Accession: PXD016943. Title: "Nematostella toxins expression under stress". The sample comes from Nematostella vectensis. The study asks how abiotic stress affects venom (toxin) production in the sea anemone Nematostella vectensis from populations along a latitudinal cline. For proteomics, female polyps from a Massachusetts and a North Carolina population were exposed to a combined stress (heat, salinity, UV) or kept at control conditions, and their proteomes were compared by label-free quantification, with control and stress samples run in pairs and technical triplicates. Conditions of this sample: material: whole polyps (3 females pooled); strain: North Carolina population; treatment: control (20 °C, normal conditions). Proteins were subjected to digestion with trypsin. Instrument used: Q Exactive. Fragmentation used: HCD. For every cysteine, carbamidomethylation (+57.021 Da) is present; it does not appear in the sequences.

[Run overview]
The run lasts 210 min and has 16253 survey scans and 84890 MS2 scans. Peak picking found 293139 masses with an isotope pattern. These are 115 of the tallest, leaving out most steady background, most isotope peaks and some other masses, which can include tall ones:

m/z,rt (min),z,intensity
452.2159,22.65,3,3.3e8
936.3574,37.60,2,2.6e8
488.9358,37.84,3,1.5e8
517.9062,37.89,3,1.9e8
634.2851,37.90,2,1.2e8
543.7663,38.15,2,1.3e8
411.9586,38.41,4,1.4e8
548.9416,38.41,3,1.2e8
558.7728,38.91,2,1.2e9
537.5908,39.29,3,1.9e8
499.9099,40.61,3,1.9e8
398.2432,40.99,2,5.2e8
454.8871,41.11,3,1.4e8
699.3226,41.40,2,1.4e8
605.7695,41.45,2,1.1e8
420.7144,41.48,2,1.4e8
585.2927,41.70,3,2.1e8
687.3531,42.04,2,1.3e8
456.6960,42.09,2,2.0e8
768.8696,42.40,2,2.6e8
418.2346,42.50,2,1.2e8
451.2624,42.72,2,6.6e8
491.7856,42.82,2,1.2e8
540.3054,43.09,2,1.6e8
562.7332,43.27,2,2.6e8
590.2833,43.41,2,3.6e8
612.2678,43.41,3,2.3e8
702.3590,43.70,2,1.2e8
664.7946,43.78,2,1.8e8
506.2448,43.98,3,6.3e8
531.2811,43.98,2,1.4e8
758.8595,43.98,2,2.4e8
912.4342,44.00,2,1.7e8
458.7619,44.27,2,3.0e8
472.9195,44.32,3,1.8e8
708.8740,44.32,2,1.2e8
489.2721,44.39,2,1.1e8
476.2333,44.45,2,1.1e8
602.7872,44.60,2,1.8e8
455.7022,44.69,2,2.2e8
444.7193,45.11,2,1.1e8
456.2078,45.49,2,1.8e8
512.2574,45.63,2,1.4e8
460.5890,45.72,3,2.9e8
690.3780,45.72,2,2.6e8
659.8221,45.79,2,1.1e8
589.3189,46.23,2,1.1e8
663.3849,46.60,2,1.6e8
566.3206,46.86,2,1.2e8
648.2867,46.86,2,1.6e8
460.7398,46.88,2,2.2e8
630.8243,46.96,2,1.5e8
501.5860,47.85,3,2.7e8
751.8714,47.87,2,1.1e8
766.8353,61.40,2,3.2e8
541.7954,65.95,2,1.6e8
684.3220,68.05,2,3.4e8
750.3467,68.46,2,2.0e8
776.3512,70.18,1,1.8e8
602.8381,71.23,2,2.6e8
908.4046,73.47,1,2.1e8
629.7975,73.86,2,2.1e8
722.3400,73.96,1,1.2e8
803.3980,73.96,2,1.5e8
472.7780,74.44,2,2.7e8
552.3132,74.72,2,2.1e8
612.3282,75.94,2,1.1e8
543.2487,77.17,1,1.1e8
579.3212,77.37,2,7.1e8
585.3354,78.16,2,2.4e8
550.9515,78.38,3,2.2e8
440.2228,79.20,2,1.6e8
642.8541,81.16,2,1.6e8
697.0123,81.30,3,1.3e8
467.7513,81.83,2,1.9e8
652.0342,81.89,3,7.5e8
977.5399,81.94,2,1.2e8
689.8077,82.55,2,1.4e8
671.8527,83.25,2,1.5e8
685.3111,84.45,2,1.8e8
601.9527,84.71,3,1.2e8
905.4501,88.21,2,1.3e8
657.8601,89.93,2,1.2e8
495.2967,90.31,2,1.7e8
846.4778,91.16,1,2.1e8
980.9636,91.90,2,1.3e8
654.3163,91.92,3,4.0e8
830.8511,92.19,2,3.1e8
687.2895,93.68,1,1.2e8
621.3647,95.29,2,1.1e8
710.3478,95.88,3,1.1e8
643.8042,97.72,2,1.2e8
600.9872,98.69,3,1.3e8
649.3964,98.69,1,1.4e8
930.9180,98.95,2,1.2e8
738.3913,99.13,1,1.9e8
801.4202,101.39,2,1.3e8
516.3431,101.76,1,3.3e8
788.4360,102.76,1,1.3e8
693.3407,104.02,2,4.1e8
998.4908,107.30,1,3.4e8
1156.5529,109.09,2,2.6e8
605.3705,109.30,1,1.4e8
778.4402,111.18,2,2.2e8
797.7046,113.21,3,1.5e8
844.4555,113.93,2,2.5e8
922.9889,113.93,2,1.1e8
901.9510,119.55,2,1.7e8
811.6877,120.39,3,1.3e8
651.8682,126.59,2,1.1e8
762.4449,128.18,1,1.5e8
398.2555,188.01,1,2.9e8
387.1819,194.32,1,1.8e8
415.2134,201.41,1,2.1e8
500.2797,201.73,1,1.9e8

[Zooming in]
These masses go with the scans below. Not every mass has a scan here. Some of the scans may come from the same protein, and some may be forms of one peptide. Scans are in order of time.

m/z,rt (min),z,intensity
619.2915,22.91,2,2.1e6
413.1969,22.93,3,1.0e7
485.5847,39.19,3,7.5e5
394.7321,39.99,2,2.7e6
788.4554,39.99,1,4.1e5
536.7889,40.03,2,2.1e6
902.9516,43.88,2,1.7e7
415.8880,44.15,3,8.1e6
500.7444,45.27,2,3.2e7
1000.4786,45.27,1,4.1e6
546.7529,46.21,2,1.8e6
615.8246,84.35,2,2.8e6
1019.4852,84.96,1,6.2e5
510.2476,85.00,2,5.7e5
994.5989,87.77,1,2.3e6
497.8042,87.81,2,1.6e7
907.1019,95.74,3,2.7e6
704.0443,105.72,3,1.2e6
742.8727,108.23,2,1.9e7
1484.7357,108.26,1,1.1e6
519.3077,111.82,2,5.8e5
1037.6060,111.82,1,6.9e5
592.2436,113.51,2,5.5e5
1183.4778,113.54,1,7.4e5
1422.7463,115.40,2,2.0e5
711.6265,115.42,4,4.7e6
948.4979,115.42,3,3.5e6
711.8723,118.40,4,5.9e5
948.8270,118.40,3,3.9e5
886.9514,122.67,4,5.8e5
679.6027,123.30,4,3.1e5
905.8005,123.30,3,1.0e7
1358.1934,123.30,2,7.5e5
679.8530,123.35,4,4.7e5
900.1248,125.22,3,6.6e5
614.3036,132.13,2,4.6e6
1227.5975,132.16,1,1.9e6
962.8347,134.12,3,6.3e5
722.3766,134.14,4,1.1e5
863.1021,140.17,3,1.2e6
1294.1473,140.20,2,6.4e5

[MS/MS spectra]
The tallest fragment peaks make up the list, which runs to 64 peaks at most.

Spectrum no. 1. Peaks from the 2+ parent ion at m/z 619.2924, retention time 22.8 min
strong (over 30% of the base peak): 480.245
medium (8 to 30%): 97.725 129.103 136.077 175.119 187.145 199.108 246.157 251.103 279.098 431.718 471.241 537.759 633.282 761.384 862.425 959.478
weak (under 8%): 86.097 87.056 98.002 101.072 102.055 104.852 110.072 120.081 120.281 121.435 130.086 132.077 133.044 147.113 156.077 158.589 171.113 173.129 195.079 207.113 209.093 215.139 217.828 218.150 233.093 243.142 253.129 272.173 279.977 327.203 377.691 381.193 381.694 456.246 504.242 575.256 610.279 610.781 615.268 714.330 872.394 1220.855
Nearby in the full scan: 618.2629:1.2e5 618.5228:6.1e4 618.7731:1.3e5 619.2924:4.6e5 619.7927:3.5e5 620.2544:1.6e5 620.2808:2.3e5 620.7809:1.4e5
Best hit: YDPTKEEEAR [99%]
Protein: Calponin-homology (CH) domain-containing protein (NEMVEDRAFT_v1g88915, A7RPB8)
Peak identities: 102.055 (Imm-E) | 136.077 (Imm-Y) | 171.113 (internal PT-CO) | 175.119 (y1) | 199.108 (internal PT) | 246.157 (y2) | 251.103 (a2) | 279.098 (b2) | 327.203 (internal PTK) | 381.193 (y6++) | 431.718 (y7++) | 456.246 (internal PTKE) | 471.241 (y8-H2O++) | 480.245 (y8++) | 504.242 (y4) | 537.759 (y9++) | 610.279 (precursor-H2O++) | 610.781 (precursor-NH3++) | 615.268 (y5-H2O) | 633.282 (y5) | 714.330 (internal PTKEEE) | 761.384 (y6) | 862.425 (y7) | 959.478 (y8)

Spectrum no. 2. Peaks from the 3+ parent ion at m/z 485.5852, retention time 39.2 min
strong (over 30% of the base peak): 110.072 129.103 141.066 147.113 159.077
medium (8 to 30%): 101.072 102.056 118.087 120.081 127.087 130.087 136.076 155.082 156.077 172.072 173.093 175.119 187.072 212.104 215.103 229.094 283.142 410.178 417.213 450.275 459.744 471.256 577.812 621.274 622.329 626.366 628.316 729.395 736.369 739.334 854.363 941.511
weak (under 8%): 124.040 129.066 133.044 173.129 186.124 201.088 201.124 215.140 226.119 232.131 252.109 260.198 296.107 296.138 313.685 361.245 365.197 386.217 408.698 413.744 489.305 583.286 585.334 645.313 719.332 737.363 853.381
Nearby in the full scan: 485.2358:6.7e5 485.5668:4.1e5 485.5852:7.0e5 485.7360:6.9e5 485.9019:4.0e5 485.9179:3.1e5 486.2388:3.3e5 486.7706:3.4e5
Best hit: GENGGVDTVHQTLK [99%]
Protein: Calponin-homology (CH) domain-containing protein (NEMVEDRAFT_v1g88915, A7RPB8)
Peak identities: 101.072 (Imm-Q) | 102.056 (Imm-E) | 110.072 (Imm-H) | 129.103 (y1-H2O) | 130.087 (y1-NH3) | 147.113 (y1) | 159.077 (a2) | 187.072 (b2) | 229.094 (internal NGG) | 260.198 (y2) | 313.685 (y5++) | 361.245 (y3) | 365.197 (internal VHQ) | 413.744 (y7++) | 471.256 (y8++) | 489.305 (y4) | 577.812 (y11++) | 626.366 (y5) | 941.511 (y8)

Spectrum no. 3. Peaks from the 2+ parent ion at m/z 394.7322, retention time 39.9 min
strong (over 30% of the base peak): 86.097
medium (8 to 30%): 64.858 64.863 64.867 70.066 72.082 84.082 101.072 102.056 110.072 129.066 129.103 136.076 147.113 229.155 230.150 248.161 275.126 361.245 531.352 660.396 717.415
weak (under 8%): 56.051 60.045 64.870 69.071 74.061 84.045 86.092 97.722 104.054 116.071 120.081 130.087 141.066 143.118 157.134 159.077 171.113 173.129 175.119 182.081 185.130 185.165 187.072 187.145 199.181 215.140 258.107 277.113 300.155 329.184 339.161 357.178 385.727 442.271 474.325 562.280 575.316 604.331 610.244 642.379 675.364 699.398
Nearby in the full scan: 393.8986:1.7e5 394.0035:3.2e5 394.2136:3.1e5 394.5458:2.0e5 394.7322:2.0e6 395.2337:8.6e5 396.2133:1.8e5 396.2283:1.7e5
Best hit: AGEGILTK [99%]
Protein: Calponin-homology (CH) domain-containing protein (NEMVEDRAFT_v1g88915, A7RPB8)
Peak identities: 74.061 (Imm-T) | 84.045 (Imm-E-H2O) | 84.082 (Imm-K-NH3) | 86.097 (Imm-L/I) | 101.072 (a2) | 102.056 (Imm-E) | 129.066 (b2) | 129.103 (y1-H2O) | 130.087 (y1-NH3) | 143.118 (internal GI-CO) | 147.113 (y1) | 159.077 (internal GE-CO) | 171.113 (internal GI) | 187.072 (internal GE) | 187.145 (internal LT-CO) | 215.140 (internal LT) | 229.155 (y4-NH3++) | 230.150 (y2-H2O) | 248.161 (y2) | 258.107 (b3) | 300.155 (internal EGI) | 357.178 (internal GEGI) | 361.245 (y3) | 385.727 (precursor-H2O++) | 474.325 (y4) | 531.352 (y5) | 642.379 (y6-H2O) | 660.396 (y6) | 699.398 (y7-H2O) | 717.415 (y7)

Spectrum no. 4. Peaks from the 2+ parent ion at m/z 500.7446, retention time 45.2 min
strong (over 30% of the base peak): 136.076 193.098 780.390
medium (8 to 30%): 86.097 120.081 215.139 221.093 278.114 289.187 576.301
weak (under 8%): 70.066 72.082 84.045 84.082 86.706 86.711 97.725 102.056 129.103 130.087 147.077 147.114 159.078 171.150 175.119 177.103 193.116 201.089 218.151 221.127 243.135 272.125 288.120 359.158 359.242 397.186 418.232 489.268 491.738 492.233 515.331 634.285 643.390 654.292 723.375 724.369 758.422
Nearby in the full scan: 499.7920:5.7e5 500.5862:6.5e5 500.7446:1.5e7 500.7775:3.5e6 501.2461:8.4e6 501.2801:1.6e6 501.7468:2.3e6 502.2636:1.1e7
Best hit: GYGFSAEAAK [99%]
Protein: Calponin-homology (CH) domain-containing protein (NEMVEDRAFT_v1g88915, A7RPB8)
Peak identities: 84.045 (Imm-E-H2O) | 84.082 (Imm-K-NH3) | 102.056 (Imm-E) | 120.081 (Imm-F) | 129.103 (y1-H2O) | 130.087 (y1-NH3) | 136.076 (Imm-Y) | 147.114 (y1) | 159.078 (internal SA) | 193.098 (a2) | 201.089 (internal AE) | 218.151 (y2) | 221.093 (b2) | 272.125 (internal AEA) | 278.114 (b3) | 288.120 (internal SAE) | 289.187 (y3) | 359.158 (internal SAEA) | 418.232 (y4) | 489.268 (y5) | 491.738 (precursor-H2O++) | 492.233 (precursor-NH3++) | 576.301 (y6) | 723.375 (y7) | 780.390 (y8)

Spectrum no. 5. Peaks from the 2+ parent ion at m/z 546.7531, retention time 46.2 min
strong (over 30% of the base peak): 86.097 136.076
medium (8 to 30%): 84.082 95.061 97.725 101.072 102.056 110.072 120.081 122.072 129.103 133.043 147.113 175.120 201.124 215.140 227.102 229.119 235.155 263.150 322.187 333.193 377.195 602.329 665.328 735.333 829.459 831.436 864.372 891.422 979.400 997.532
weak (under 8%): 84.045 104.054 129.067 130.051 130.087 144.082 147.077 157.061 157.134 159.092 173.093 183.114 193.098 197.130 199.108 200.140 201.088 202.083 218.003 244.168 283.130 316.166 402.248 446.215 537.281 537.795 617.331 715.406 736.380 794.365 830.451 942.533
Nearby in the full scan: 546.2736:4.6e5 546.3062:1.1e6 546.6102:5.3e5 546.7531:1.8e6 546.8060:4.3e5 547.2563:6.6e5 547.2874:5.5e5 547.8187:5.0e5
Best hit: SNPEVEDFR [90%]
Protein: Sec1 family domain-containing protein 1 (NEMVEDRAFT_v1g193946, A7SV88)
Peak identities: 84.045 (Imm-E-H2O) | 102.056 (Imm-E) | 120.081 (Imm-F) | 175.120 (y1) | 202.083 (b2) | 322.187 (y2) | 446.215 (y7++) | 665.328 (y5) | 794.365 (y6) | 891.422 (y7)

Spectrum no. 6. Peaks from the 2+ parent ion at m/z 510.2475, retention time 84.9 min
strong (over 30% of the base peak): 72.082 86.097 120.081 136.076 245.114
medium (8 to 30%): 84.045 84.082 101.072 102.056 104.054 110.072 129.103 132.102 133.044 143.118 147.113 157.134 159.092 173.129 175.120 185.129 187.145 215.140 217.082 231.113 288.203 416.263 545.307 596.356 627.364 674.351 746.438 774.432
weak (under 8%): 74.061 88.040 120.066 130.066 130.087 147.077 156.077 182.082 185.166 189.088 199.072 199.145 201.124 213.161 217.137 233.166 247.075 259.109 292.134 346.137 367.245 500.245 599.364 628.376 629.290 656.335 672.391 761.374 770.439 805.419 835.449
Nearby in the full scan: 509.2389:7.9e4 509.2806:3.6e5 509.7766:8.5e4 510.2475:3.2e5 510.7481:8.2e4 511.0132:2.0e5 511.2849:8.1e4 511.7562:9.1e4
Best hit: [-17.0265]-QFSEEQLR [99%]
Protein: Calponin-homology (CH) domain-containing protein (NEMVEDRAFT_v1g88915, A7RPB8)
Peak identities: 84.045 (a1) | 86.097 (Imm-L/I) | 101.072 (Imm-Q) | 102.056 (Imm-E) | 120.081 (Imm-F) | 175.120 (y1) | 231.113 (a2) | 259.109 (b2) | 288.203 (y2) | 346.137 (b3) | 416.263 (y3) | 545.307 (y4) | 656.335 (y5-H2O) | 674.351 (y5) | 761.374 (y6)

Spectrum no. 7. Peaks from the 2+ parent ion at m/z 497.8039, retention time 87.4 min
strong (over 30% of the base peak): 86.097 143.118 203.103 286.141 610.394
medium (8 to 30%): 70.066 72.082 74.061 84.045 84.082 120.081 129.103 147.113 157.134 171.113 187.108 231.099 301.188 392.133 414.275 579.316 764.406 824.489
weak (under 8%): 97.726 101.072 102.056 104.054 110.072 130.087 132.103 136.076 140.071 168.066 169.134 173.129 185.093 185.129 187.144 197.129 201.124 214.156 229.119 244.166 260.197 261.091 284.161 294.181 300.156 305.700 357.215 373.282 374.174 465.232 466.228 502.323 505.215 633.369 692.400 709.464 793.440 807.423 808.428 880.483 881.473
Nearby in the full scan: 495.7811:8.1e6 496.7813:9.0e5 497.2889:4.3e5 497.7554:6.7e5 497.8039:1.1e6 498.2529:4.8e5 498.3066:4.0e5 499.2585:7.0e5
Best hit: GLDVPVLGPK [99%]
Protein: Calponin-homology (CH) domain-containing protein (NEMVEDRAFT_v1g88915, A7RPB8)
Peak identities: 70.066 (Imm-P) | 72.082 (Imm-V) | 84.082 (Imm-K-NH3) | 86.097 (Imm-L/I) | 129.103 (y1-H2O) | 130.087 (y1-NH3) | 143.118 (a2) | 147.113 (y1) | 169.134 (internal VP-CO) | 171.113 (b2) | 197.129 (internal VP) | 201.124 (internal LD-CO) | 229.119 (internal LD) | 244.166 (y2) | 284.161 (y3-NH3) | 286.141 (b3) | 301.188 (y3) | 305.700 (y6++) | 414.275 (y4) | 610.394 (y6) | 709.464 (y7) | 824.489 (y8)
Probable co-eluting peptide: TEMMELLK, charge 2, m/z 497.75; its peaks: 231.099 (b2) | 260.197 (y2) | 373.282 (y3) | 502.323 (y4) | 633.369 (y5) | 764.406 (y6)

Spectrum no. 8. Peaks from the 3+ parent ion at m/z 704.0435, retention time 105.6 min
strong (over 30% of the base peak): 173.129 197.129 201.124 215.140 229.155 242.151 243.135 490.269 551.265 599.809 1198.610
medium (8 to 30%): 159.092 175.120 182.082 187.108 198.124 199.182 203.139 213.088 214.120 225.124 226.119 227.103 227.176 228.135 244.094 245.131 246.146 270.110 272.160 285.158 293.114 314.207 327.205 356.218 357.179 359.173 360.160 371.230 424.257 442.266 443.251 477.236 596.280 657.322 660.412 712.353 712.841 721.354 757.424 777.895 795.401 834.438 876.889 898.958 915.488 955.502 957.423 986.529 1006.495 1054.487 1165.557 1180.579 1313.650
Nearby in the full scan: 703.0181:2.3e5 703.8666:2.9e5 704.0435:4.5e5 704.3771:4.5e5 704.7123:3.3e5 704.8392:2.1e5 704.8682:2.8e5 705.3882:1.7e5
Best hit: SILEIIQDPDAGTPEDKLR [99%]
Protein: Sec1 family domain-containing protein 1 (NEMVEDRAFT_v1g193946, A7SV88)
Peak identities: 173.129 (a2) | 175.120 (y1) | 201.124 (b2) | 244.094 (internal DAG) | 314.207 (b3) | 356.218 (internal ILE) | 357.179 (internal IQD) | 443.251 (b4) | 599.809 (y11++) | 657.322 (y12++) | 712.353 (y13-H2O++) | 712.841 (y13-NH3++) | 721.354 (y13++) | 757.424 (y6) | 777.895 (y14++) | 834.438 (y15++) | 898.958 (y16++) | 915.488 (y8) | 955.502 (y17++) | 986.529 (y9) | 1198.610 (y11) | 1313.650 (y12)

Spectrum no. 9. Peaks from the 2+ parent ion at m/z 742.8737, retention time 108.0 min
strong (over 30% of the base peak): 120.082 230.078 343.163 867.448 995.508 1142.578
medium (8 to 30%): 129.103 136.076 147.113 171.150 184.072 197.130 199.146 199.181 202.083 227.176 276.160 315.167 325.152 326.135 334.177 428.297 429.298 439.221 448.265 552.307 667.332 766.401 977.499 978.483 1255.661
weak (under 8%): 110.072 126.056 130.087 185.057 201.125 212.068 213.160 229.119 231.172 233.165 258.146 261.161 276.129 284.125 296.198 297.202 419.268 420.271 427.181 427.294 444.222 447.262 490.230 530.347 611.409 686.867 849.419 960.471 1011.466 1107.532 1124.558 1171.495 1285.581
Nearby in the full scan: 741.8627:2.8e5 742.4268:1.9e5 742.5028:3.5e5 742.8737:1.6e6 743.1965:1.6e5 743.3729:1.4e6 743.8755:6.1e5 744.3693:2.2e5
Best hit: NDLFQTVDLYEK [99%]
Protein: Calponin-homology (CH) domain-containing protein (NEMVEDRAFT_v1g88915, A7RPB8)
Peak identities: 120.082 (Imm-F) | 129.103 (y1-H2O) | 130.087 (y1-NH3) | 136.076 (Imm-Y) | 147.113 (y1) | 201.125 (internal TV) | 202.083 (a2) | 212.068 (b2-H2O) | 229.119 (internal DL) | 230.078 (b2) | 233.165 (internal LF-CO) | 258.146 (y2-H2O) | 261.161 (internal LF) | 276.160 (y2) | 315.167 (a3) | 325.152 (b3-H2O) | 326.135 (b3-NH3) | 343.163 (b3) | 439.221 (y3) | 490.230 (b4) | 552.307 (y4) | 667.332 (y5) | 766.401 (y6) | 867.448 (y7) | 977.499 (y8-H2O) | 978.483 (y8-NH3) | 995.508 (y8) | 1124.558 (y9-H2O) | 1142.578 (y9) | 1255.661 (y10)

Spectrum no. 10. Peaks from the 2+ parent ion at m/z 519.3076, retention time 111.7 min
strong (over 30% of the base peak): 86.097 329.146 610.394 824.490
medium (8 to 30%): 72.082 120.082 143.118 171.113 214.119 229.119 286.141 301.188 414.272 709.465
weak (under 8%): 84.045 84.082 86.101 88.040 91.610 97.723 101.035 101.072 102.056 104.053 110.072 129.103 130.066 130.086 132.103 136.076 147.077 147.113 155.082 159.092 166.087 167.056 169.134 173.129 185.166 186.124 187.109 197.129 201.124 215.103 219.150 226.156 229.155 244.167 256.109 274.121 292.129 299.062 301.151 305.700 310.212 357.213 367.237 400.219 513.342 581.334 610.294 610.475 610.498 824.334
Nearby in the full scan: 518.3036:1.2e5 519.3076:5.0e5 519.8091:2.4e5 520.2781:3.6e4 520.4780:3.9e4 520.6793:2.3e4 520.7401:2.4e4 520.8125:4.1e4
Against scan 7, the neutral mass is about 43.01 Da heavier. The peaks in common include that scan's y1, y2, y3, y4, y6, y6++, y7 and y8. Moved by the same mass: scan 7's b2 to 214.119, b3 to 329.146.
Best hit: [+43.0058]-GLDVPVLGPK [85%]; alternatively something unlisted [15%]
Protein: Calponin-homology (CH) domain-containing protein (NEMVEDRAFT_v1g88915, A7RPB8)
Peak identities: 72.082 (Imm-V) | 84.082 (Imm-K-NH3) | 86.097 (Imm-L/I) | 88.040 (Imm-D) | 101.035 (b1) | 129.103 (y1-H2O) | 130.086 (y1-NH3) | 143.118 (internal LG-CO) | 147.113 (y1) | 155.082 (internal GP) | 169.134 (internal VP-CO) | 171.113 (internal LG) | 186.124 (a2) | 187.109 (internal DV-CO) | 197.129 (internal VP) | 201.124 (internal LD-CO) | 214.119 (b2) | 215.103 (internal DV) | 226.156 (y2-H2O) | 229.119 (internal LD) | 244.167 (y2) | 301.151 (a3) | 301.188 (y3) | 305.700 (y6++) | 310.212 (internal PVL) | 329.146 (b3) | 367.237 (internal PVLG) | 414.272 (y4) | 513.342 (y5) | 610.394 (y6) | 709.465 (y7) | 824.490 (y8)

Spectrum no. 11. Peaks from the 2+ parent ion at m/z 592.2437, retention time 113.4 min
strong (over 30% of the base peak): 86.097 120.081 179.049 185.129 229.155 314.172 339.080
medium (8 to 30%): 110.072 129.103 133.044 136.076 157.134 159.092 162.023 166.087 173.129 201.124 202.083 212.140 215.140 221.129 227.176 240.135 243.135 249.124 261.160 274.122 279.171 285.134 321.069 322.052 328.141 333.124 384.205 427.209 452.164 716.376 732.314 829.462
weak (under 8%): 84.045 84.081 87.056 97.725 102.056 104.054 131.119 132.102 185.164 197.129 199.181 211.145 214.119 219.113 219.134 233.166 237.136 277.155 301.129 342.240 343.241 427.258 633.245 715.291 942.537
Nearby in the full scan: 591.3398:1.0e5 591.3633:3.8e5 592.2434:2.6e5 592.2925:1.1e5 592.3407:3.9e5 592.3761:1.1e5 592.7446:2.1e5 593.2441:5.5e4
Best hit: SNMWNVICC [99%]
Protein: Calponin-homology (CH) domain-containing protein (NEMVEDRAFT_v1g88915, A7RPB8)
Peak identities: 86.097 (Imm-L/I) | 87.056 (Imm-N) | 104.054 (Imm-M) | 133.044 (Imm-C(cam)) | 159.092 (Imm-W) | 179.049 (y1) | 202.083 (b2) | 321.069 (y2-H2O) | 333.124 (b3) | 339.080 (y2) | 452.164 (y3) | 633.245 (b5) | 715.291 (b6-NH3) | 732.314 (b6)

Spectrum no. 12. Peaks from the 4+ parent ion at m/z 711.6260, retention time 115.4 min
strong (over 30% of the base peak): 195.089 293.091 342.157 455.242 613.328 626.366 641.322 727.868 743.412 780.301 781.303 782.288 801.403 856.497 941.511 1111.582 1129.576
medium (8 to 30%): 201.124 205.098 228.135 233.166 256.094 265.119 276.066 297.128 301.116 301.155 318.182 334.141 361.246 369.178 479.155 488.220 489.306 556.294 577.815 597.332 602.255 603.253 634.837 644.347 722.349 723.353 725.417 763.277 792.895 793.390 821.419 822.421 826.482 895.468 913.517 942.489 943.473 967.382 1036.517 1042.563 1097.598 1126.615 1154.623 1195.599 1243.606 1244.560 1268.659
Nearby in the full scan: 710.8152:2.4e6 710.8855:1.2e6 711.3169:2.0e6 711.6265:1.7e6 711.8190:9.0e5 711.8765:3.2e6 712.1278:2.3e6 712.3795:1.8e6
Relative to scan 2, the neutral mass is about 1388.74 Da heavier. Shared peaks include scan 2's y3, y4, y5, y8 and y11++.
Best hit: KWIDTVLGESIFGENGGVDTVHQTLK [99%]
Protein: Calponin-homology (CH) domain-containing protein (NEMVEDRAFT_v1g88915, A7RPB8)
Peak identities: 301.116 (internal GEN) | 318.182 (internal IFG) | 334.141 (internal FGE) | 361.246 (y3) | 489.306 (y4) | 556.294 (b10-H2O++) | 577.815 (y11++) | 613.328 (b11-NH3++) | 626.366 (y5) | 634.837 (y12++) | 644.347 (b5) | 727.868 (y14++) | 743.412 (b6) | 792.895 (y15-NH3++) | 793.390 (y15-NH3++ M+1) | 801.403 (y15++) | 826.482 (y7) | 856.497 (b7) | 913.517 (b8) | 941.511 (y8) | 943.473 (b18-NH3++) | 1042.563 (b9) | 1097.598 (y10) | 1111.582 (b10-H2O) | 1154.623 (y11) | 1268.659 (y12)

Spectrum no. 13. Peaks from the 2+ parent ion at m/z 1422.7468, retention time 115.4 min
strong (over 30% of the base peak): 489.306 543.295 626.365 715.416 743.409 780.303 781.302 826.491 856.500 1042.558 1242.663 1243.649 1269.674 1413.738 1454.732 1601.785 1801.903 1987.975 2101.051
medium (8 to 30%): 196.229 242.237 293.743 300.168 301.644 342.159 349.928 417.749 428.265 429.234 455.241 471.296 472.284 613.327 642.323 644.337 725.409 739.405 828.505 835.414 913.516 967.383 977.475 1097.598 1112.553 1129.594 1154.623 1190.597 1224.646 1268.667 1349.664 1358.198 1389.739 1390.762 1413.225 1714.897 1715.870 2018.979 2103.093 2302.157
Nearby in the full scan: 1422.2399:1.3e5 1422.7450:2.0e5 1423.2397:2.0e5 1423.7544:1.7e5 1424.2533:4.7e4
Best hit: KWIDTVLGESIFGENGGVDTVHQTLK picked at isotope +1 [99%]
Protein: Calponin-homology (CH) domain-containing protein (NEMVEDRAFT_v1g88915, A7RPB8)
Peak identities: 428.265 (b3) | 429.234 (internal IDTV) | 471.296 (y4-H2O) | 472.284 (y4-NH3) | 489.306 (y4) | 543.295 (b4) | 626.365 (y5) | 644.337 (b5) | 715.416 (a6) | 725.409 (b6-H2O) | 743.409 (b6) | 826.491 (y7) | 828.505 (a7) | 856.500 (b7) | 913.516 (b8) | 1042.558 (b9) | 1097.598 (y10) | 1112.553 (b10-NH3) | 1129.594 (b10) | 1154.623 (y11) | 1224.646 (b11-H2O) | 1242.663 (b11) | 1268.667 (y12) | 1269.674 (y12 M+1) | 1349.664 (y25-NH3++) | 1358.198 (y25++) | 1389.739 (b12) | 1413.225 (precursor-H2O++) | 1413.738 (precursor-NH3++) | 1454.732 (y14) | 1601.785 (y15) | 1714.897 (y16) | 1801.903 (y17) | 1987.975 (y19) | 2101.051 (y20)

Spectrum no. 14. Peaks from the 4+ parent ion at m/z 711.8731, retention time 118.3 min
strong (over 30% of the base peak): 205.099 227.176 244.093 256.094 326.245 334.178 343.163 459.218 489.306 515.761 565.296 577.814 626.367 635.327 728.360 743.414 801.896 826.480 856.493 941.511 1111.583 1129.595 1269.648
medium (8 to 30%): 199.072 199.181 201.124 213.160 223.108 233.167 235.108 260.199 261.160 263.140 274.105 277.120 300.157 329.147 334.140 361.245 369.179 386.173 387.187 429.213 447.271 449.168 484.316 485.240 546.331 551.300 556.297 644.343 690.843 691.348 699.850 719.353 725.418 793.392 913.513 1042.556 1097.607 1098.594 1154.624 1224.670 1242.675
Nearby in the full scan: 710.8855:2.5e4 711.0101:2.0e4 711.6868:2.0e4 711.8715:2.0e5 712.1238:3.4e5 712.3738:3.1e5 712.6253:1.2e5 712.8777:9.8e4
Against scan 12, this peptide measures about 0.99 Da heavier. The peaks in common include scan 12's y3, y4, y5, y7, y8, y10, y11 and y11++. Moved by the same mass, divided by the ion's charge: scan 12's y12 to 1269.648, y12++ to 635.327, y14++ to 728.360, y15++ to 801.896.
Best hit: KWIDTVLGESIFGEN[+0.9840]GGVDTVHQTLK [99%]
Protein: Calponin-homology (CH) domain-containing protein (NEMVEDRAFT_v1g88915, A7RPB8)
Peak identities: 201.124 (internal TV) | 205.099 (internal FG) | 213.160 (internal VL) | 233.167 (internal IF-CO) | 256.094 (internal GES-H2O) | 260.199 (y2) | 261.160 (internal IF) | 274.105 (internal GES) | 300.157 (internal LGE) | 329.147 (internal N[+0.9840]GGV) | 334.140 (internal FGE) | 361.245 (y3) | 387.187 (internal LGES) | 449.168 (internal FGEN[+0.9840]) | 489.306 (y4) | 556.297 (b10-H2O++) | 565.296 (b10++) | 577.814 (y11++) | 626.367 (y5) | 635.327 (y12++) | 644.343 (b5) | 690.843 (y13-H2O++) | 691.348 (y13-H2O++ M+1) | 699.850 (y13++) | 719.353 (y14-H2O++) | 728.360 (y14++) | 743.414 (b6) | 793.392 (y15-NH3++) | 801.896 (y15++) | 826.480 (y7) | 856.493 (b7) | 913.513 (b8) | 941.511 (y8) | 1042.556 (b9) | 1097.607 (y10) | 1111.583 (b10-H2O) | 1129.595 (b10) | 1154.624 (y11) | 1224.670 (b11-H2O) | 1242.675 (b11) | 1269.648 (y12)

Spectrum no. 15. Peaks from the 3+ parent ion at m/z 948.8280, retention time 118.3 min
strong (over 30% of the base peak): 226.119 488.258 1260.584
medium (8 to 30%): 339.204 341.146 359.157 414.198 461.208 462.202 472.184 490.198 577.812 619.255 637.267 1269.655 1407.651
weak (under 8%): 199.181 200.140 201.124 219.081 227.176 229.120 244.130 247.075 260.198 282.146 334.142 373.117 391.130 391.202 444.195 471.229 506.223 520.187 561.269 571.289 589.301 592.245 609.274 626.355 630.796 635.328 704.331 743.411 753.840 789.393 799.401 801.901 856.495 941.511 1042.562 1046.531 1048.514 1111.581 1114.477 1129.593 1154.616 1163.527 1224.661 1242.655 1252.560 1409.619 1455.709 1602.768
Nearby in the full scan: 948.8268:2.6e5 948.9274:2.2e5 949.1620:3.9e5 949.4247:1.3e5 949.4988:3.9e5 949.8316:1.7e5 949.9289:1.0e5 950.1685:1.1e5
Same neutral mass as scan 14, in a different charge state and at about the same time. The peaks in common include that scan's y2, y5, y8, y11, y11++, y12, y12++ and y15++.
Best hit: KWIDTVLGESIFGEN[+0.9840]GGVDTVHQTLK [90%]
Protein: Calponin-homology (CH) domain-containing protein (NEMVEDRAFT_v1g88915, A7RPB8)
Peak identities: 260.198 (y2) | 577.812 (y11++) | 626.355 (y5) | 635.328 (y12++) | 743.411 (b6) | 801.901 (y15++) | 856.495 (b7) | 941.511 (y8) | 1042.562 (b9) | 1111.581 (b10-H2O) | 1129.593 (b10) | 1154.616 (y11) | 1224.661 (b11-H2O) | 1269.655 (y12) | 1455.709 (y14) | 1602.768 (y15)

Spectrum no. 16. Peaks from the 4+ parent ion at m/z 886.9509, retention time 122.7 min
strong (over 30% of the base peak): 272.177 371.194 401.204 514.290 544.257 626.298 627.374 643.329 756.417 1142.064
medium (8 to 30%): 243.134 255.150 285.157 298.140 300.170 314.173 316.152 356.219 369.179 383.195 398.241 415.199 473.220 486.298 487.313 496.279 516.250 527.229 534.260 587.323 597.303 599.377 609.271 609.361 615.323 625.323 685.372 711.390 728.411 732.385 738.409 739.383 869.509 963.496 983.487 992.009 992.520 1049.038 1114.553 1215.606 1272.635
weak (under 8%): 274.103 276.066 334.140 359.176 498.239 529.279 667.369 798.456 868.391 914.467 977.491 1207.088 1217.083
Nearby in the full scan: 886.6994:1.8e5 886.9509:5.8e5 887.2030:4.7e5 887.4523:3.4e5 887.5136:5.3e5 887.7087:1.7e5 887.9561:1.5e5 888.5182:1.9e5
Best hit: WIDTVLGESIFGENGGVDTVHQTLKDGQVLCR picked at isotope +1 [90%]
Protein: Calponin-homology (CH) domain-containing protein (NEMVEDRAFT_v1g88915, A7RPB8)
Peak identities: 272.177 (a2) | 274.103 (internal GES) | 285.157 (internal GQV) | 298.140 (internal DTV-H2O) | 300.170 (b2) | 316.152 (internal DTV) | 334.140 (internal FGE) | 398.241 (internal GQVL) | 415.199 (b3) | 498.239 (b4-H2O) | 516.250 (b4) | 587.323 (a5) | 597.303 (b5-H2O) | 615.323 (b5) | 728.411 (b6) | 732.385 (y6) | 914.467 (b8) | 963.496 (y17++) | 983.487 (b9-H2O) | 992.009 (y18++) | 1049.038 (y19++) | 1142.064 (y21++) | 1207.088 (y22-NH3++) | 1215.606 (y22++)

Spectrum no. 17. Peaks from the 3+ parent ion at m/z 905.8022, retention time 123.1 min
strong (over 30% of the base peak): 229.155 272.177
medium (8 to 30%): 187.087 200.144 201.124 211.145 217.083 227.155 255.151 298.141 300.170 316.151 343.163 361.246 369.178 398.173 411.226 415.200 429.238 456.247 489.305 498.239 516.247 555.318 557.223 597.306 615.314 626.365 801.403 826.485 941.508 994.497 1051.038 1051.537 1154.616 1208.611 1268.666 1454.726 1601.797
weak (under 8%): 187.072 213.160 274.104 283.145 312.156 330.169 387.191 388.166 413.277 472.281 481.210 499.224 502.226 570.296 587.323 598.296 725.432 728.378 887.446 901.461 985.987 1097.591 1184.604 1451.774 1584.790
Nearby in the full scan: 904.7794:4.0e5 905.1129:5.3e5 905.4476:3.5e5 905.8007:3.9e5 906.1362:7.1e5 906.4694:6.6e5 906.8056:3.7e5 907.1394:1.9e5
Relative to scan 12, this peptide measures about 128.09 Da lighter. Shared peaks include that scan's y4, y5, y7, y8, y10, y11, y12 and y15++. Shifted by that mass: that scan's b5 to 516.247 (b4 here), b6 to 615.314 (b5 here).
Best hit: WIDTVLGESIFGENGGVDTVHQTLK [99%]
Protein: Calponin-homology (CH) domain-containing protein (NEMVEDRAFT_v1g88915, A7RPB8)
Peak identities: 187.072 (internal GE) | 201.124 (internal TV) | 213.160 (internal VL) | 217.083 (internal DT) | 272.177 (a2) | 274.104 (internal GES) | 298.141 (internal DTV-H2O) | 300.170 (b2) | 312.156 (internal IDT-H2O) | 316.151 (internal DTV) | 330.169 (internal IDT) | 361.246 (y3) | 387.191 (internal LGES) | 415.200 (b3) | 429.238 (internal IDTV) | 472.281 (y4-NH3) | 489.305 (y4) | 498.239 (b4-H2O) | 516.247 (b4) | 587.323 (a5) | 597.306 (b5-H2O) | 615.314 (b5) | 626.365 (y5) | 725.432 (y6) | 801.403 (y15++) | 826.485 (y7) | 901.461 (y17++) | 941.508 (y8) | 985.987 (y19-NH3++) | 994.497 (y19++) | 1051.038 (y20++) | 1051.537 (y20++ M+1) | 1097.591 (y10) | 1154.616 (y11) | 1208.611 (y23++) | 1268.666 (y12) | 1454.726 (y14) | 1601.797 (y15)

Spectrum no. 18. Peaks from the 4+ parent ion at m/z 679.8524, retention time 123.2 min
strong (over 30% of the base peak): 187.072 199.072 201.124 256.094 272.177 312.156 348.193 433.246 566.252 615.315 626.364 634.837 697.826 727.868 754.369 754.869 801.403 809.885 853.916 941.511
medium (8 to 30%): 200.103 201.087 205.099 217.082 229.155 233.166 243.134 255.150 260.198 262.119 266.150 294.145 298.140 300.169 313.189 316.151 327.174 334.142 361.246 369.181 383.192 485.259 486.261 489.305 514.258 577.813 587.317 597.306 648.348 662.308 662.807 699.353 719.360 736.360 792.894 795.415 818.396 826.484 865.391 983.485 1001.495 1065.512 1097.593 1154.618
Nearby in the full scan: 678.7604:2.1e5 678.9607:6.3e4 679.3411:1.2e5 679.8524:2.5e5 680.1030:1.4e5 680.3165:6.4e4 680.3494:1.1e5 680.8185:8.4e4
Best hit: WIDTVLGESIFGENGGVDTVHQTLK picked at isotope +1 [99%]
Protein: Calponin-homology (CH) domain-containing protein (NEMVEDRAFT_v1g88915, A7RPB8)
Peak identities: 260.198 (y2) | 272.177 (a2) | 298.140 (internal DTV-H2O) | 300.169 (b2) | 316.151 (internal DTV) | 334.142 (internal FGE) | 348.193 (internal SIF) | 361.246 (y3) | 489.305 (y4) | 577.813 (y11++) | 587.317 (a5) | 597.306 (b5-H2O) | 615.315 (b5) | 626.364 (y5) | 634.837 (y12++) | 699.353 (y13++) | 719.360 (y14-NH3++) | 727.868 (y14++) | 792.894 (y15-NH3++) | 801.403 (y15++) | 826.484 (y7) | 941.511 (y8) | 983.485 (b9-H2O) | 1001.495 (b9) | 1097.593 (y10) | 1154.618 (y11)

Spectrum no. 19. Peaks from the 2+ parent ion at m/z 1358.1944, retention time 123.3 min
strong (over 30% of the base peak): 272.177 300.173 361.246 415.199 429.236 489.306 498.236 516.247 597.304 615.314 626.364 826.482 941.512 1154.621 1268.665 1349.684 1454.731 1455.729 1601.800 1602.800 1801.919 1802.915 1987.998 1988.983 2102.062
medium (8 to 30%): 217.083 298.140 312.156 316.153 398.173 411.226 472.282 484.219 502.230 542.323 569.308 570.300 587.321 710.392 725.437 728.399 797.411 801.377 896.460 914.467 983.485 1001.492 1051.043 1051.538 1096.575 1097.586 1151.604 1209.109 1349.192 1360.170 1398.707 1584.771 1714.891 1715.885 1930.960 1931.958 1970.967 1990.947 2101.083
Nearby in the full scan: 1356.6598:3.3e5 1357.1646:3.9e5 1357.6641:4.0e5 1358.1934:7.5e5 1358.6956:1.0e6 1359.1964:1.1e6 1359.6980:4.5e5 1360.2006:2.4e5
The same neutral mass as scan 17, at another charge and at about the same time. Shared peaks include scan 17's y6, y7, y8, y11, y12, y14, y15 and y20++.
Best hit: WIDTVLGESIFGENGGVDTVHQTLK [99%]
Protein: Calponin-homology (CH) domain-containing protein (NEMVEDRAFT_v1g88915, A7RPB8)
Peak identities: 217.083 (internal DT) | 272.177 (a2) | 298.140 (internal DTV-H2O) | 300.173 (b2) | 316.153 (internal DTV) | 361.246 (y3) | 415.199 (b3) | 429.236 (internal IDTV) | 472.282 (y4-NH3) | 489.306 (y4) | 498.236 (b4-H2O) | 516.247 (b4) | 587.321 (a5) | 597.304 (b5-H2O) | 615.314 (b5) | 626.364 (y5) | 710.392 (b6-H2O) | 725.437 (y6) | 728.399 (b6) | 826.482 (y7) | 896.460 (b8-H2O) | 914.467 (b8) | 941.512 (y8) | 983.485 (b9-H2O) | 1001.492 (b9) | 1051.043 (y20++) | 1051.538 (y20++ M+1) | 1096.575 (b10-H2O) | 1154.621 (y11) | 1268.665 (y12) | 1349.192 (precursor-H2O++) | 1349.684 (precursor-NH3++) | 1454.731 (y14) | 1455.729 (y14 M+1) | 1584.771 (y15-NH3) | 1601.800 (y15) | 1602.800 (y15 M+1) | 1714.891 (y16) | 1715.885 (y16 M+1) | 1801.919 (y17) | 1802.915 (y17 M+1) | 1930.960 (y18) | 1931.958 (y18 M+1) | 1970.967 (y19-NH3) | 1987.998 (y19) | 1990.947 (b19) | 2101.083 (y20)

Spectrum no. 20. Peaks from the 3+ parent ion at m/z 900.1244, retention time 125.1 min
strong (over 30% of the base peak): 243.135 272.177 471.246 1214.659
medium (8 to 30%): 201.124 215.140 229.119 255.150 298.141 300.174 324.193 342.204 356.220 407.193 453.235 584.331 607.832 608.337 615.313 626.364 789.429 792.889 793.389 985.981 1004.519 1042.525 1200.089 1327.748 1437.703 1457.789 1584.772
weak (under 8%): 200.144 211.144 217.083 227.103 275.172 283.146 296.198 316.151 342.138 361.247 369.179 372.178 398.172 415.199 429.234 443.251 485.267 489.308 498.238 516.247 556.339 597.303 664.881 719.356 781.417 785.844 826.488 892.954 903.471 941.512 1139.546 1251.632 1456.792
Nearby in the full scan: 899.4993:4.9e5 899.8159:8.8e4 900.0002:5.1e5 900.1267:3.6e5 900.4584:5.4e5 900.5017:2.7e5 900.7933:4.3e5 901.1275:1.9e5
Against scan 19, the neutral mass is about 17.02 Da lighter. Shared peaks include scan 19's b3, b4, b5, y3, y4, y5, y7 and y8. Moved by the same mass, divided by the ion's charge: scan 19's y12 to 1251.632, y14 to 1437.703, y15 to 1584.772, y20++ to 1042.525.
Best hit: WIDTVLGESIFGEN[-17.0265]GGVDTVHQTLK [70%]; alternatively something unlisted [30%]
Protein: Calponin-homology (CH) domain-containing protein (NEMVEDRAFT_v1g88915, A7RPB8), if the peptide is right
Peak identities: 272.177 (a2) | 298.141 (internal DTV-H2O) | 300.174 (b2) | 316.151 (internal DTV) | 361.247 (y3) | 415.199 (b3) | 429.234 (internal IDTV) | 489.308 (y4) | 498.238 (b4-H2O) | 516.247 (b4) | 597.303 (b5-H2O) | 615.313 (b5) | 626.364 (y5) | 719.356 (y14++) | 792.889 (y15++) | 793.389 (y15++ M+1) | 826.488 (y7) | 892.954 (y17++) | 941.512 (y8) | 985.981 (y19++) | 1042.525 (y20++) | 1200.089 (y23++) | 1251.632 (y12) | 1437.703 (y14) | 1584.772 (y15)

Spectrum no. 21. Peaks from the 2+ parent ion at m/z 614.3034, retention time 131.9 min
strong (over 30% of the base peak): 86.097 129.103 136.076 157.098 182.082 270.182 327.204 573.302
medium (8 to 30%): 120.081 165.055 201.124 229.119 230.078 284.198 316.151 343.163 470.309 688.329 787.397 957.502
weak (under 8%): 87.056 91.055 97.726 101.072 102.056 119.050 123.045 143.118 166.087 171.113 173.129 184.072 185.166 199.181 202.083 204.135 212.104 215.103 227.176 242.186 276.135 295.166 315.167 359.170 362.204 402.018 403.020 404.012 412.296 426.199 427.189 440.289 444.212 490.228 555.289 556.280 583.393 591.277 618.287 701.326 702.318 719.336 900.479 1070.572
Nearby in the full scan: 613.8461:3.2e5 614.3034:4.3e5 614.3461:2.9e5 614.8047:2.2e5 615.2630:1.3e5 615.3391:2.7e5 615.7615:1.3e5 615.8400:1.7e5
Against scan 9, this peptide measures about 257.14 Da lighter. The peaks in common include scan 9's b2, b3 and b4. Moved by the same mass: scan 9's y3 to 182.082 (y1 here), y4 to 295.166 (y2 here).
Best hit: NDLFQTVDLY [99%]
Protein: Calponin-homology (CH) domain-containing protein (NEMVEDRAFT_v1g88915, A7RPB8)
Peak identities: 86.097 (Imm-L/I) | 87.056 (a1) | 101.072 (Imm-Q) | 120.081 (Imm-F) | 136.076 (Imm-Y) | 182.082 (y1) | 202.083 (a2) | 230.078 (b2) | 295.166 (y2) | 315.167 (a3) | 316.151 (internal TVD) | 343.163 (b3) | 444.212 (internal QTVD) | 490.228 (b4) | 618.287 (b5) | 701.326 (b6-H2O) | 702.318 (b6-NH3) | 719.336 (b6)

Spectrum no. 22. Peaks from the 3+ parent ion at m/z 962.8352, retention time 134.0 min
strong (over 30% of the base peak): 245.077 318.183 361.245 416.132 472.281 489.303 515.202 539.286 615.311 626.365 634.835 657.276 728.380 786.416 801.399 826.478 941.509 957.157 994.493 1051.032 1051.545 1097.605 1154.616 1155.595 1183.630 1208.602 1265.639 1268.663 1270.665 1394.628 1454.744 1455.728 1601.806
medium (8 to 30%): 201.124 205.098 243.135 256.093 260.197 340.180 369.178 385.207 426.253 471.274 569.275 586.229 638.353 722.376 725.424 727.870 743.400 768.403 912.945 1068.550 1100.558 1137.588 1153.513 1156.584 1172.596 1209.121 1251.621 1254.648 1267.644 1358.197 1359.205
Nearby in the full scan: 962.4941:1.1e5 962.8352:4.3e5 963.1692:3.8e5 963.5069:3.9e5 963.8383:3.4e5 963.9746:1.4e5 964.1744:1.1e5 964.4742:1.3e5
Relative to scan 12, the neutral mass is about 43.01 Da heavier. The peaks in common include that scan's y7, y8, y10, y11, y12, y12++, y14++ and y15++. Moved by the same mass: scan 12's b6 to 786.416.
Best hit: [+43.0058]-KWIDTVLGESIFGENGGVDTVHQTLK [90%]
Protein: Calponin-homology (CH) domain-containing protein (NEMVEDRAFT_v1g88915, A7RPB8)
Peak identities: 201.124 (internal TV) | 205.098 (internal FG) | 260.197 (y2) | 318.183 (internal IFG) | 340.180 (b2-H2O) | 361.245 (y3) | 471.274 (b3) | 472.281 (y4-NH3) | 489.303 (y4) | 569.275 (b4-NH3) | 626.365 (y5) | 634.835 (y12++) | 725.424 (y6) | 727.870 (y14++) | 768.403 (b6-H2O) | 786.416 (b6) | 801.399 (y15++) | 826.478 (y7) | 941.509 (y8) | 957.157 (precursor-NH3+++) | 994.493 (y19++) | 1051.032 (y20++) | 1068.550 (b9-NH3) | 1097.605 (y10) | 1100.558 (y21++) | 1137.588 (y11-NH3) | 1154.616 (y11) | 1172.596 (b10) | 1208.602 (y23++) | 1251.621 (y12-NH3) | 1268.663 (y12) | 1358.197 (y25++) | 1454.744 (y14) | 1601.806 (y15)

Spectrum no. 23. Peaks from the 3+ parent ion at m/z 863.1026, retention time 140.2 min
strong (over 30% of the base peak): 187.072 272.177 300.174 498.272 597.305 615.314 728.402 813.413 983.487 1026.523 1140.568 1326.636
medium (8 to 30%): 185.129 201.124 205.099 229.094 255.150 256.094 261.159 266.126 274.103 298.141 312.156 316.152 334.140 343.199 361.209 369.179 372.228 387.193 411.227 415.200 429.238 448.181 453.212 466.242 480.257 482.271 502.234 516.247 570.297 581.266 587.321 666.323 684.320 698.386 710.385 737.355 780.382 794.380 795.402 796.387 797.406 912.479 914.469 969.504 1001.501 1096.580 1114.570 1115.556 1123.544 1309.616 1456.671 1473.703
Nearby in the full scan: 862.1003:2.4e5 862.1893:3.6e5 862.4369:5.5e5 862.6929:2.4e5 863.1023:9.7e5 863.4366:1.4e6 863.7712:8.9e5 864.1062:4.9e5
Relative to scan 19, this peptide measures about 128.09 Da lighter. Shared peaks include scan 19's b2, b3, b4, b5, b6, b8 and b9. Shifted by that mass: scan 19's y4 to 361.209 (y3 here), y5 to 498.272 (y4 here), y7 to 698.386 (y6 here), y8 to 813.413 (y7 here), y11 to 1026.523 (y10 here).
Best hit: WIDTVLGESIFGENGGVDTVHQTL [95%]
Protein: Calponin-homology (CH) domain-containing protein (NEMVEDRAFT_v1g88915, A7RPB8)
Peak identities: 187.072 (internal GE) | 201.124 (internal TV) | 205.099 (internal FG) | 229.094 (internal NGG) | 256.094 (internal GES-H2O) | 261.159 (internal IF) | 266.126 (internal HQ) | 272.177 (a2) | 274.103 (internal GES) | 298.141 (internal DTV-H2O) | 300.174 (b2) | 316.152 (internal DTV) | 334.140 (internal FGE) | 343.199 (y3-H2O) | 361.209 (y3) | 415.200 (b3) | 429.238 (internal IDTV) | 453.212 (internal DTVH) | 466.242 (internal TVHQ) | 480.257 (y4-H2O) | 498.272 (y4) | 516.247 (b4) | 587.321 (a5) | 597.305 (b5-H2O) | 615.314 (b5) | 698.386 (y6) | 710.385 (b6-H2O) | 728.402 (b6) | 737.355 (y14++) | 795.402 (y7-H2O) | 796.387 (y7-NH3) | 813.413 (y7) | 912.479 (y8) | 914.469 (b8) | 969.504 (y9) | 983.487 (b9-H2O) | 1001.501 (b9) | 1026.523 (y10) | 1096.580 (b10-H2O) | 1114.570 (b10) | 1123.544 (y11-NH3) | 1140.568 (y11) | 1309.616 (y13-NH3) | 1326.636 (y13) | 1456.671 (y14-NH3) | 1473.703 (y14)

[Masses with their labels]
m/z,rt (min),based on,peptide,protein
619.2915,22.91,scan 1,YDPTKEEEAR,Calponin-homology (CH) domain-containing protein (A7RPB8)
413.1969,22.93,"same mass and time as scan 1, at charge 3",YDPTKEEEAR,Calponin-homology (CH) domain-containing protein (A7RPB8)
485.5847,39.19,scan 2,GENGGVDTVHQTLK,Calponin-homology (CH) domain-containing protein (A7RPB8)
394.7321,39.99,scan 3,AGEGILTK,Calponin-homology (CH) domain-containing protein (A7RPB8)
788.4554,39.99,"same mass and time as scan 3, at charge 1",AGEGILTK,Calponin-homology (CH) domain-containing protein (A7RPB8)
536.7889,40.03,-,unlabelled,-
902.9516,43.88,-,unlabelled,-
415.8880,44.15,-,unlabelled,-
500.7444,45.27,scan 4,GYGFSAEAAK,Calponin-homology (CH) domain-containing protein (A7RPB8)
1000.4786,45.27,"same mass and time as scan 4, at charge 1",GYGFSAEAAK,Calponin-homology (CH) domain-containing protein (A7RPB8)
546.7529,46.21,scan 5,SNPEVEDFR,Sec1 family domain-containing protein 1 (A7SV88)
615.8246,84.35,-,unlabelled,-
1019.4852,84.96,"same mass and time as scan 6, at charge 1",[-17.0265]-QFSEEQLR,Calponin-homology (CH) domain-containing protein (A7RPB8)
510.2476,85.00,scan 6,[-17.0265]-QFSEEQLR,Calponin-homology (CH) domain-containing protein (A7RPB8)
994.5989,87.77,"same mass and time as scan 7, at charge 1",GLDVPVLGPK,Calponin-homology (CH) domain-containing protein (A7RPB8)
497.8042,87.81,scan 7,GLDVPVLGPK,Calponin-homology (CH) domain-containing protein (A7RPB8)
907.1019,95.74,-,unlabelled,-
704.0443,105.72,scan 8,SILEIIQDPDAGTPEDKLR,Sec1 family domain-containing protein 1 (A7SV88)
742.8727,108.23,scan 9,NDLFQTVDLYEK,Calponin-homology (CH) domain-containing protein (A7RPB8)
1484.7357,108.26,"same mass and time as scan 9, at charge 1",NDLFQTVDLYEK,Calponin-homology (CH) domain-containing protein (A7RPB8)
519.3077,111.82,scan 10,[+43.0058]-GLDVPVLGPK,Calponin-homology (CH) domain-containing protein (A7RPB8)
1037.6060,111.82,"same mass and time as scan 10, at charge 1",[+43.0058]-GLDVPVLGPK,Calponin-homology (CH) domain-containing protein (A7RPB8)
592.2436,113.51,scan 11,SNMWNVICC,Calponin-homology (CH) domain-containing protein (A7RPB8)
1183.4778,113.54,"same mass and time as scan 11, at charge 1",SNMWNVICC,Calponin-homology (CH) domain-containing protein (A7RPB8)
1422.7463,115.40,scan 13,KWIDTVLGESIFGENGGVDTVHQTLK picked at isotope +1,Calponin-homology (CH) domain-containing protein (A7RPB8)
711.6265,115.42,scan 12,KWIDTVLGESIFGENGGVDTVHQTLK,Calponin-homology (CH) domain-containing protein (A7RPB8)
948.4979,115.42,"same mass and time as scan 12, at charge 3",KWIDTVLGESIFGENGGVDTVHQTLK,Calponin-homology (CH) domain-containing protein (A7RPB8)
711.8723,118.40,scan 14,KWIDTVLGESIFGEN[+0.9840]GGVDTVHQTLK,Calponin-homology (CH) domain-containing protein (A7RPB8)
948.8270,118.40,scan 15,KWIDTVLGESIFGEN[+0.9840]GGVDTVHQTLK,Calponin-homology (CH) domain-containing protein (A7RPB8)
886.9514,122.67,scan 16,WIDTVLGESIFGENGGVDTVHQTLKDGQVLCR picked at isotope +1,Calponin-homology (CH) domain-containing protein (A7RPB8)
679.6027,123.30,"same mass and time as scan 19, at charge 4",WIDTVLGESIFGENGGVDTVHQTLK,Calponin-homology (CH) domain-containing protein (A7RPB8)
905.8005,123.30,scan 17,WIDTVLGESIFGENGGVDTVHQTLK,Calponin-homology (CH) domain-containing protein (A7RPB8)
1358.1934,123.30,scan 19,WIDTVLGESIFGENGGVDTVHQTLK,Calponin-homology (CH) domain-containing protein (A7RPB8)
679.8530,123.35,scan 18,WIDTVLGESIFGENGGVDTVHQTLK picked at isotope +1,Calponin-homology (CH) domain-containing protein (A7RPB8)
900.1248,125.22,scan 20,WIDTVLGESIFGEN[-17.0265]GGVDTVHQTLK (uncertain),"Calponin-homology (CH) domain-containing protein (A7RPB8), if the peptide is right"
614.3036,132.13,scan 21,NDLFQTVDLY,Calponin-homology (CH) domain-containing protein (A7RPB8)
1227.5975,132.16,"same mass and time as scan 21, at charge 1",NDLFQTVDLY,Calponin-homology (CH) domain-containing protein (A7RPB8)
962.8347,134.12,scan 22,[+43.0058]-KWIDTVLGESIFGENGGVDTVHQTLK,Calponin-homology (CH) domain-containing protein (A7RPB8)
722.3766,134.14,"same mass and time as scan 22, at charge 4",[+43.0058]-KWIDTVLGESIFGENGGVDTVHQTLK,Calponin-homology (CH) domain-containing protein (A7RPB8)
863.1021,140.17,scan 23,WIDTVLGESIFGENGGVDTVHQTL,Calponin-homology (CH) domain-containing protein (A7RPB8)
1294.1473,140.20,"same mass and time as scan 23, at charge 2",WIDTVLGESIFGENGGVDTVHQTL,Calponin-homology (CH) domain-containing protein (A7RPB8)

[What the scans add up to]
- Scans 1, 2, 3, 4, 6, 7, 9, 10, 11, 12, 13, 14, 15, 16, 17, 18, 19, 21, 22 and 23: 13 peptides of Calponin-homology (CH) domain-containing protein (NEMVEDRAFT_v1g88915, A7RPB8). These scans cover residues 7-16, 22-64, 104-124, 136-145 and 153-168 of its 171 residues. Scan 20 may belong here too.
- Scans 5 and 8: 2 peptides of Sec1 family domain-containing protein 1 (NEMVEDRAFT_v1g193946, A7SV88). These scans cover residues 431-449 and 553-561 of its 640 residues.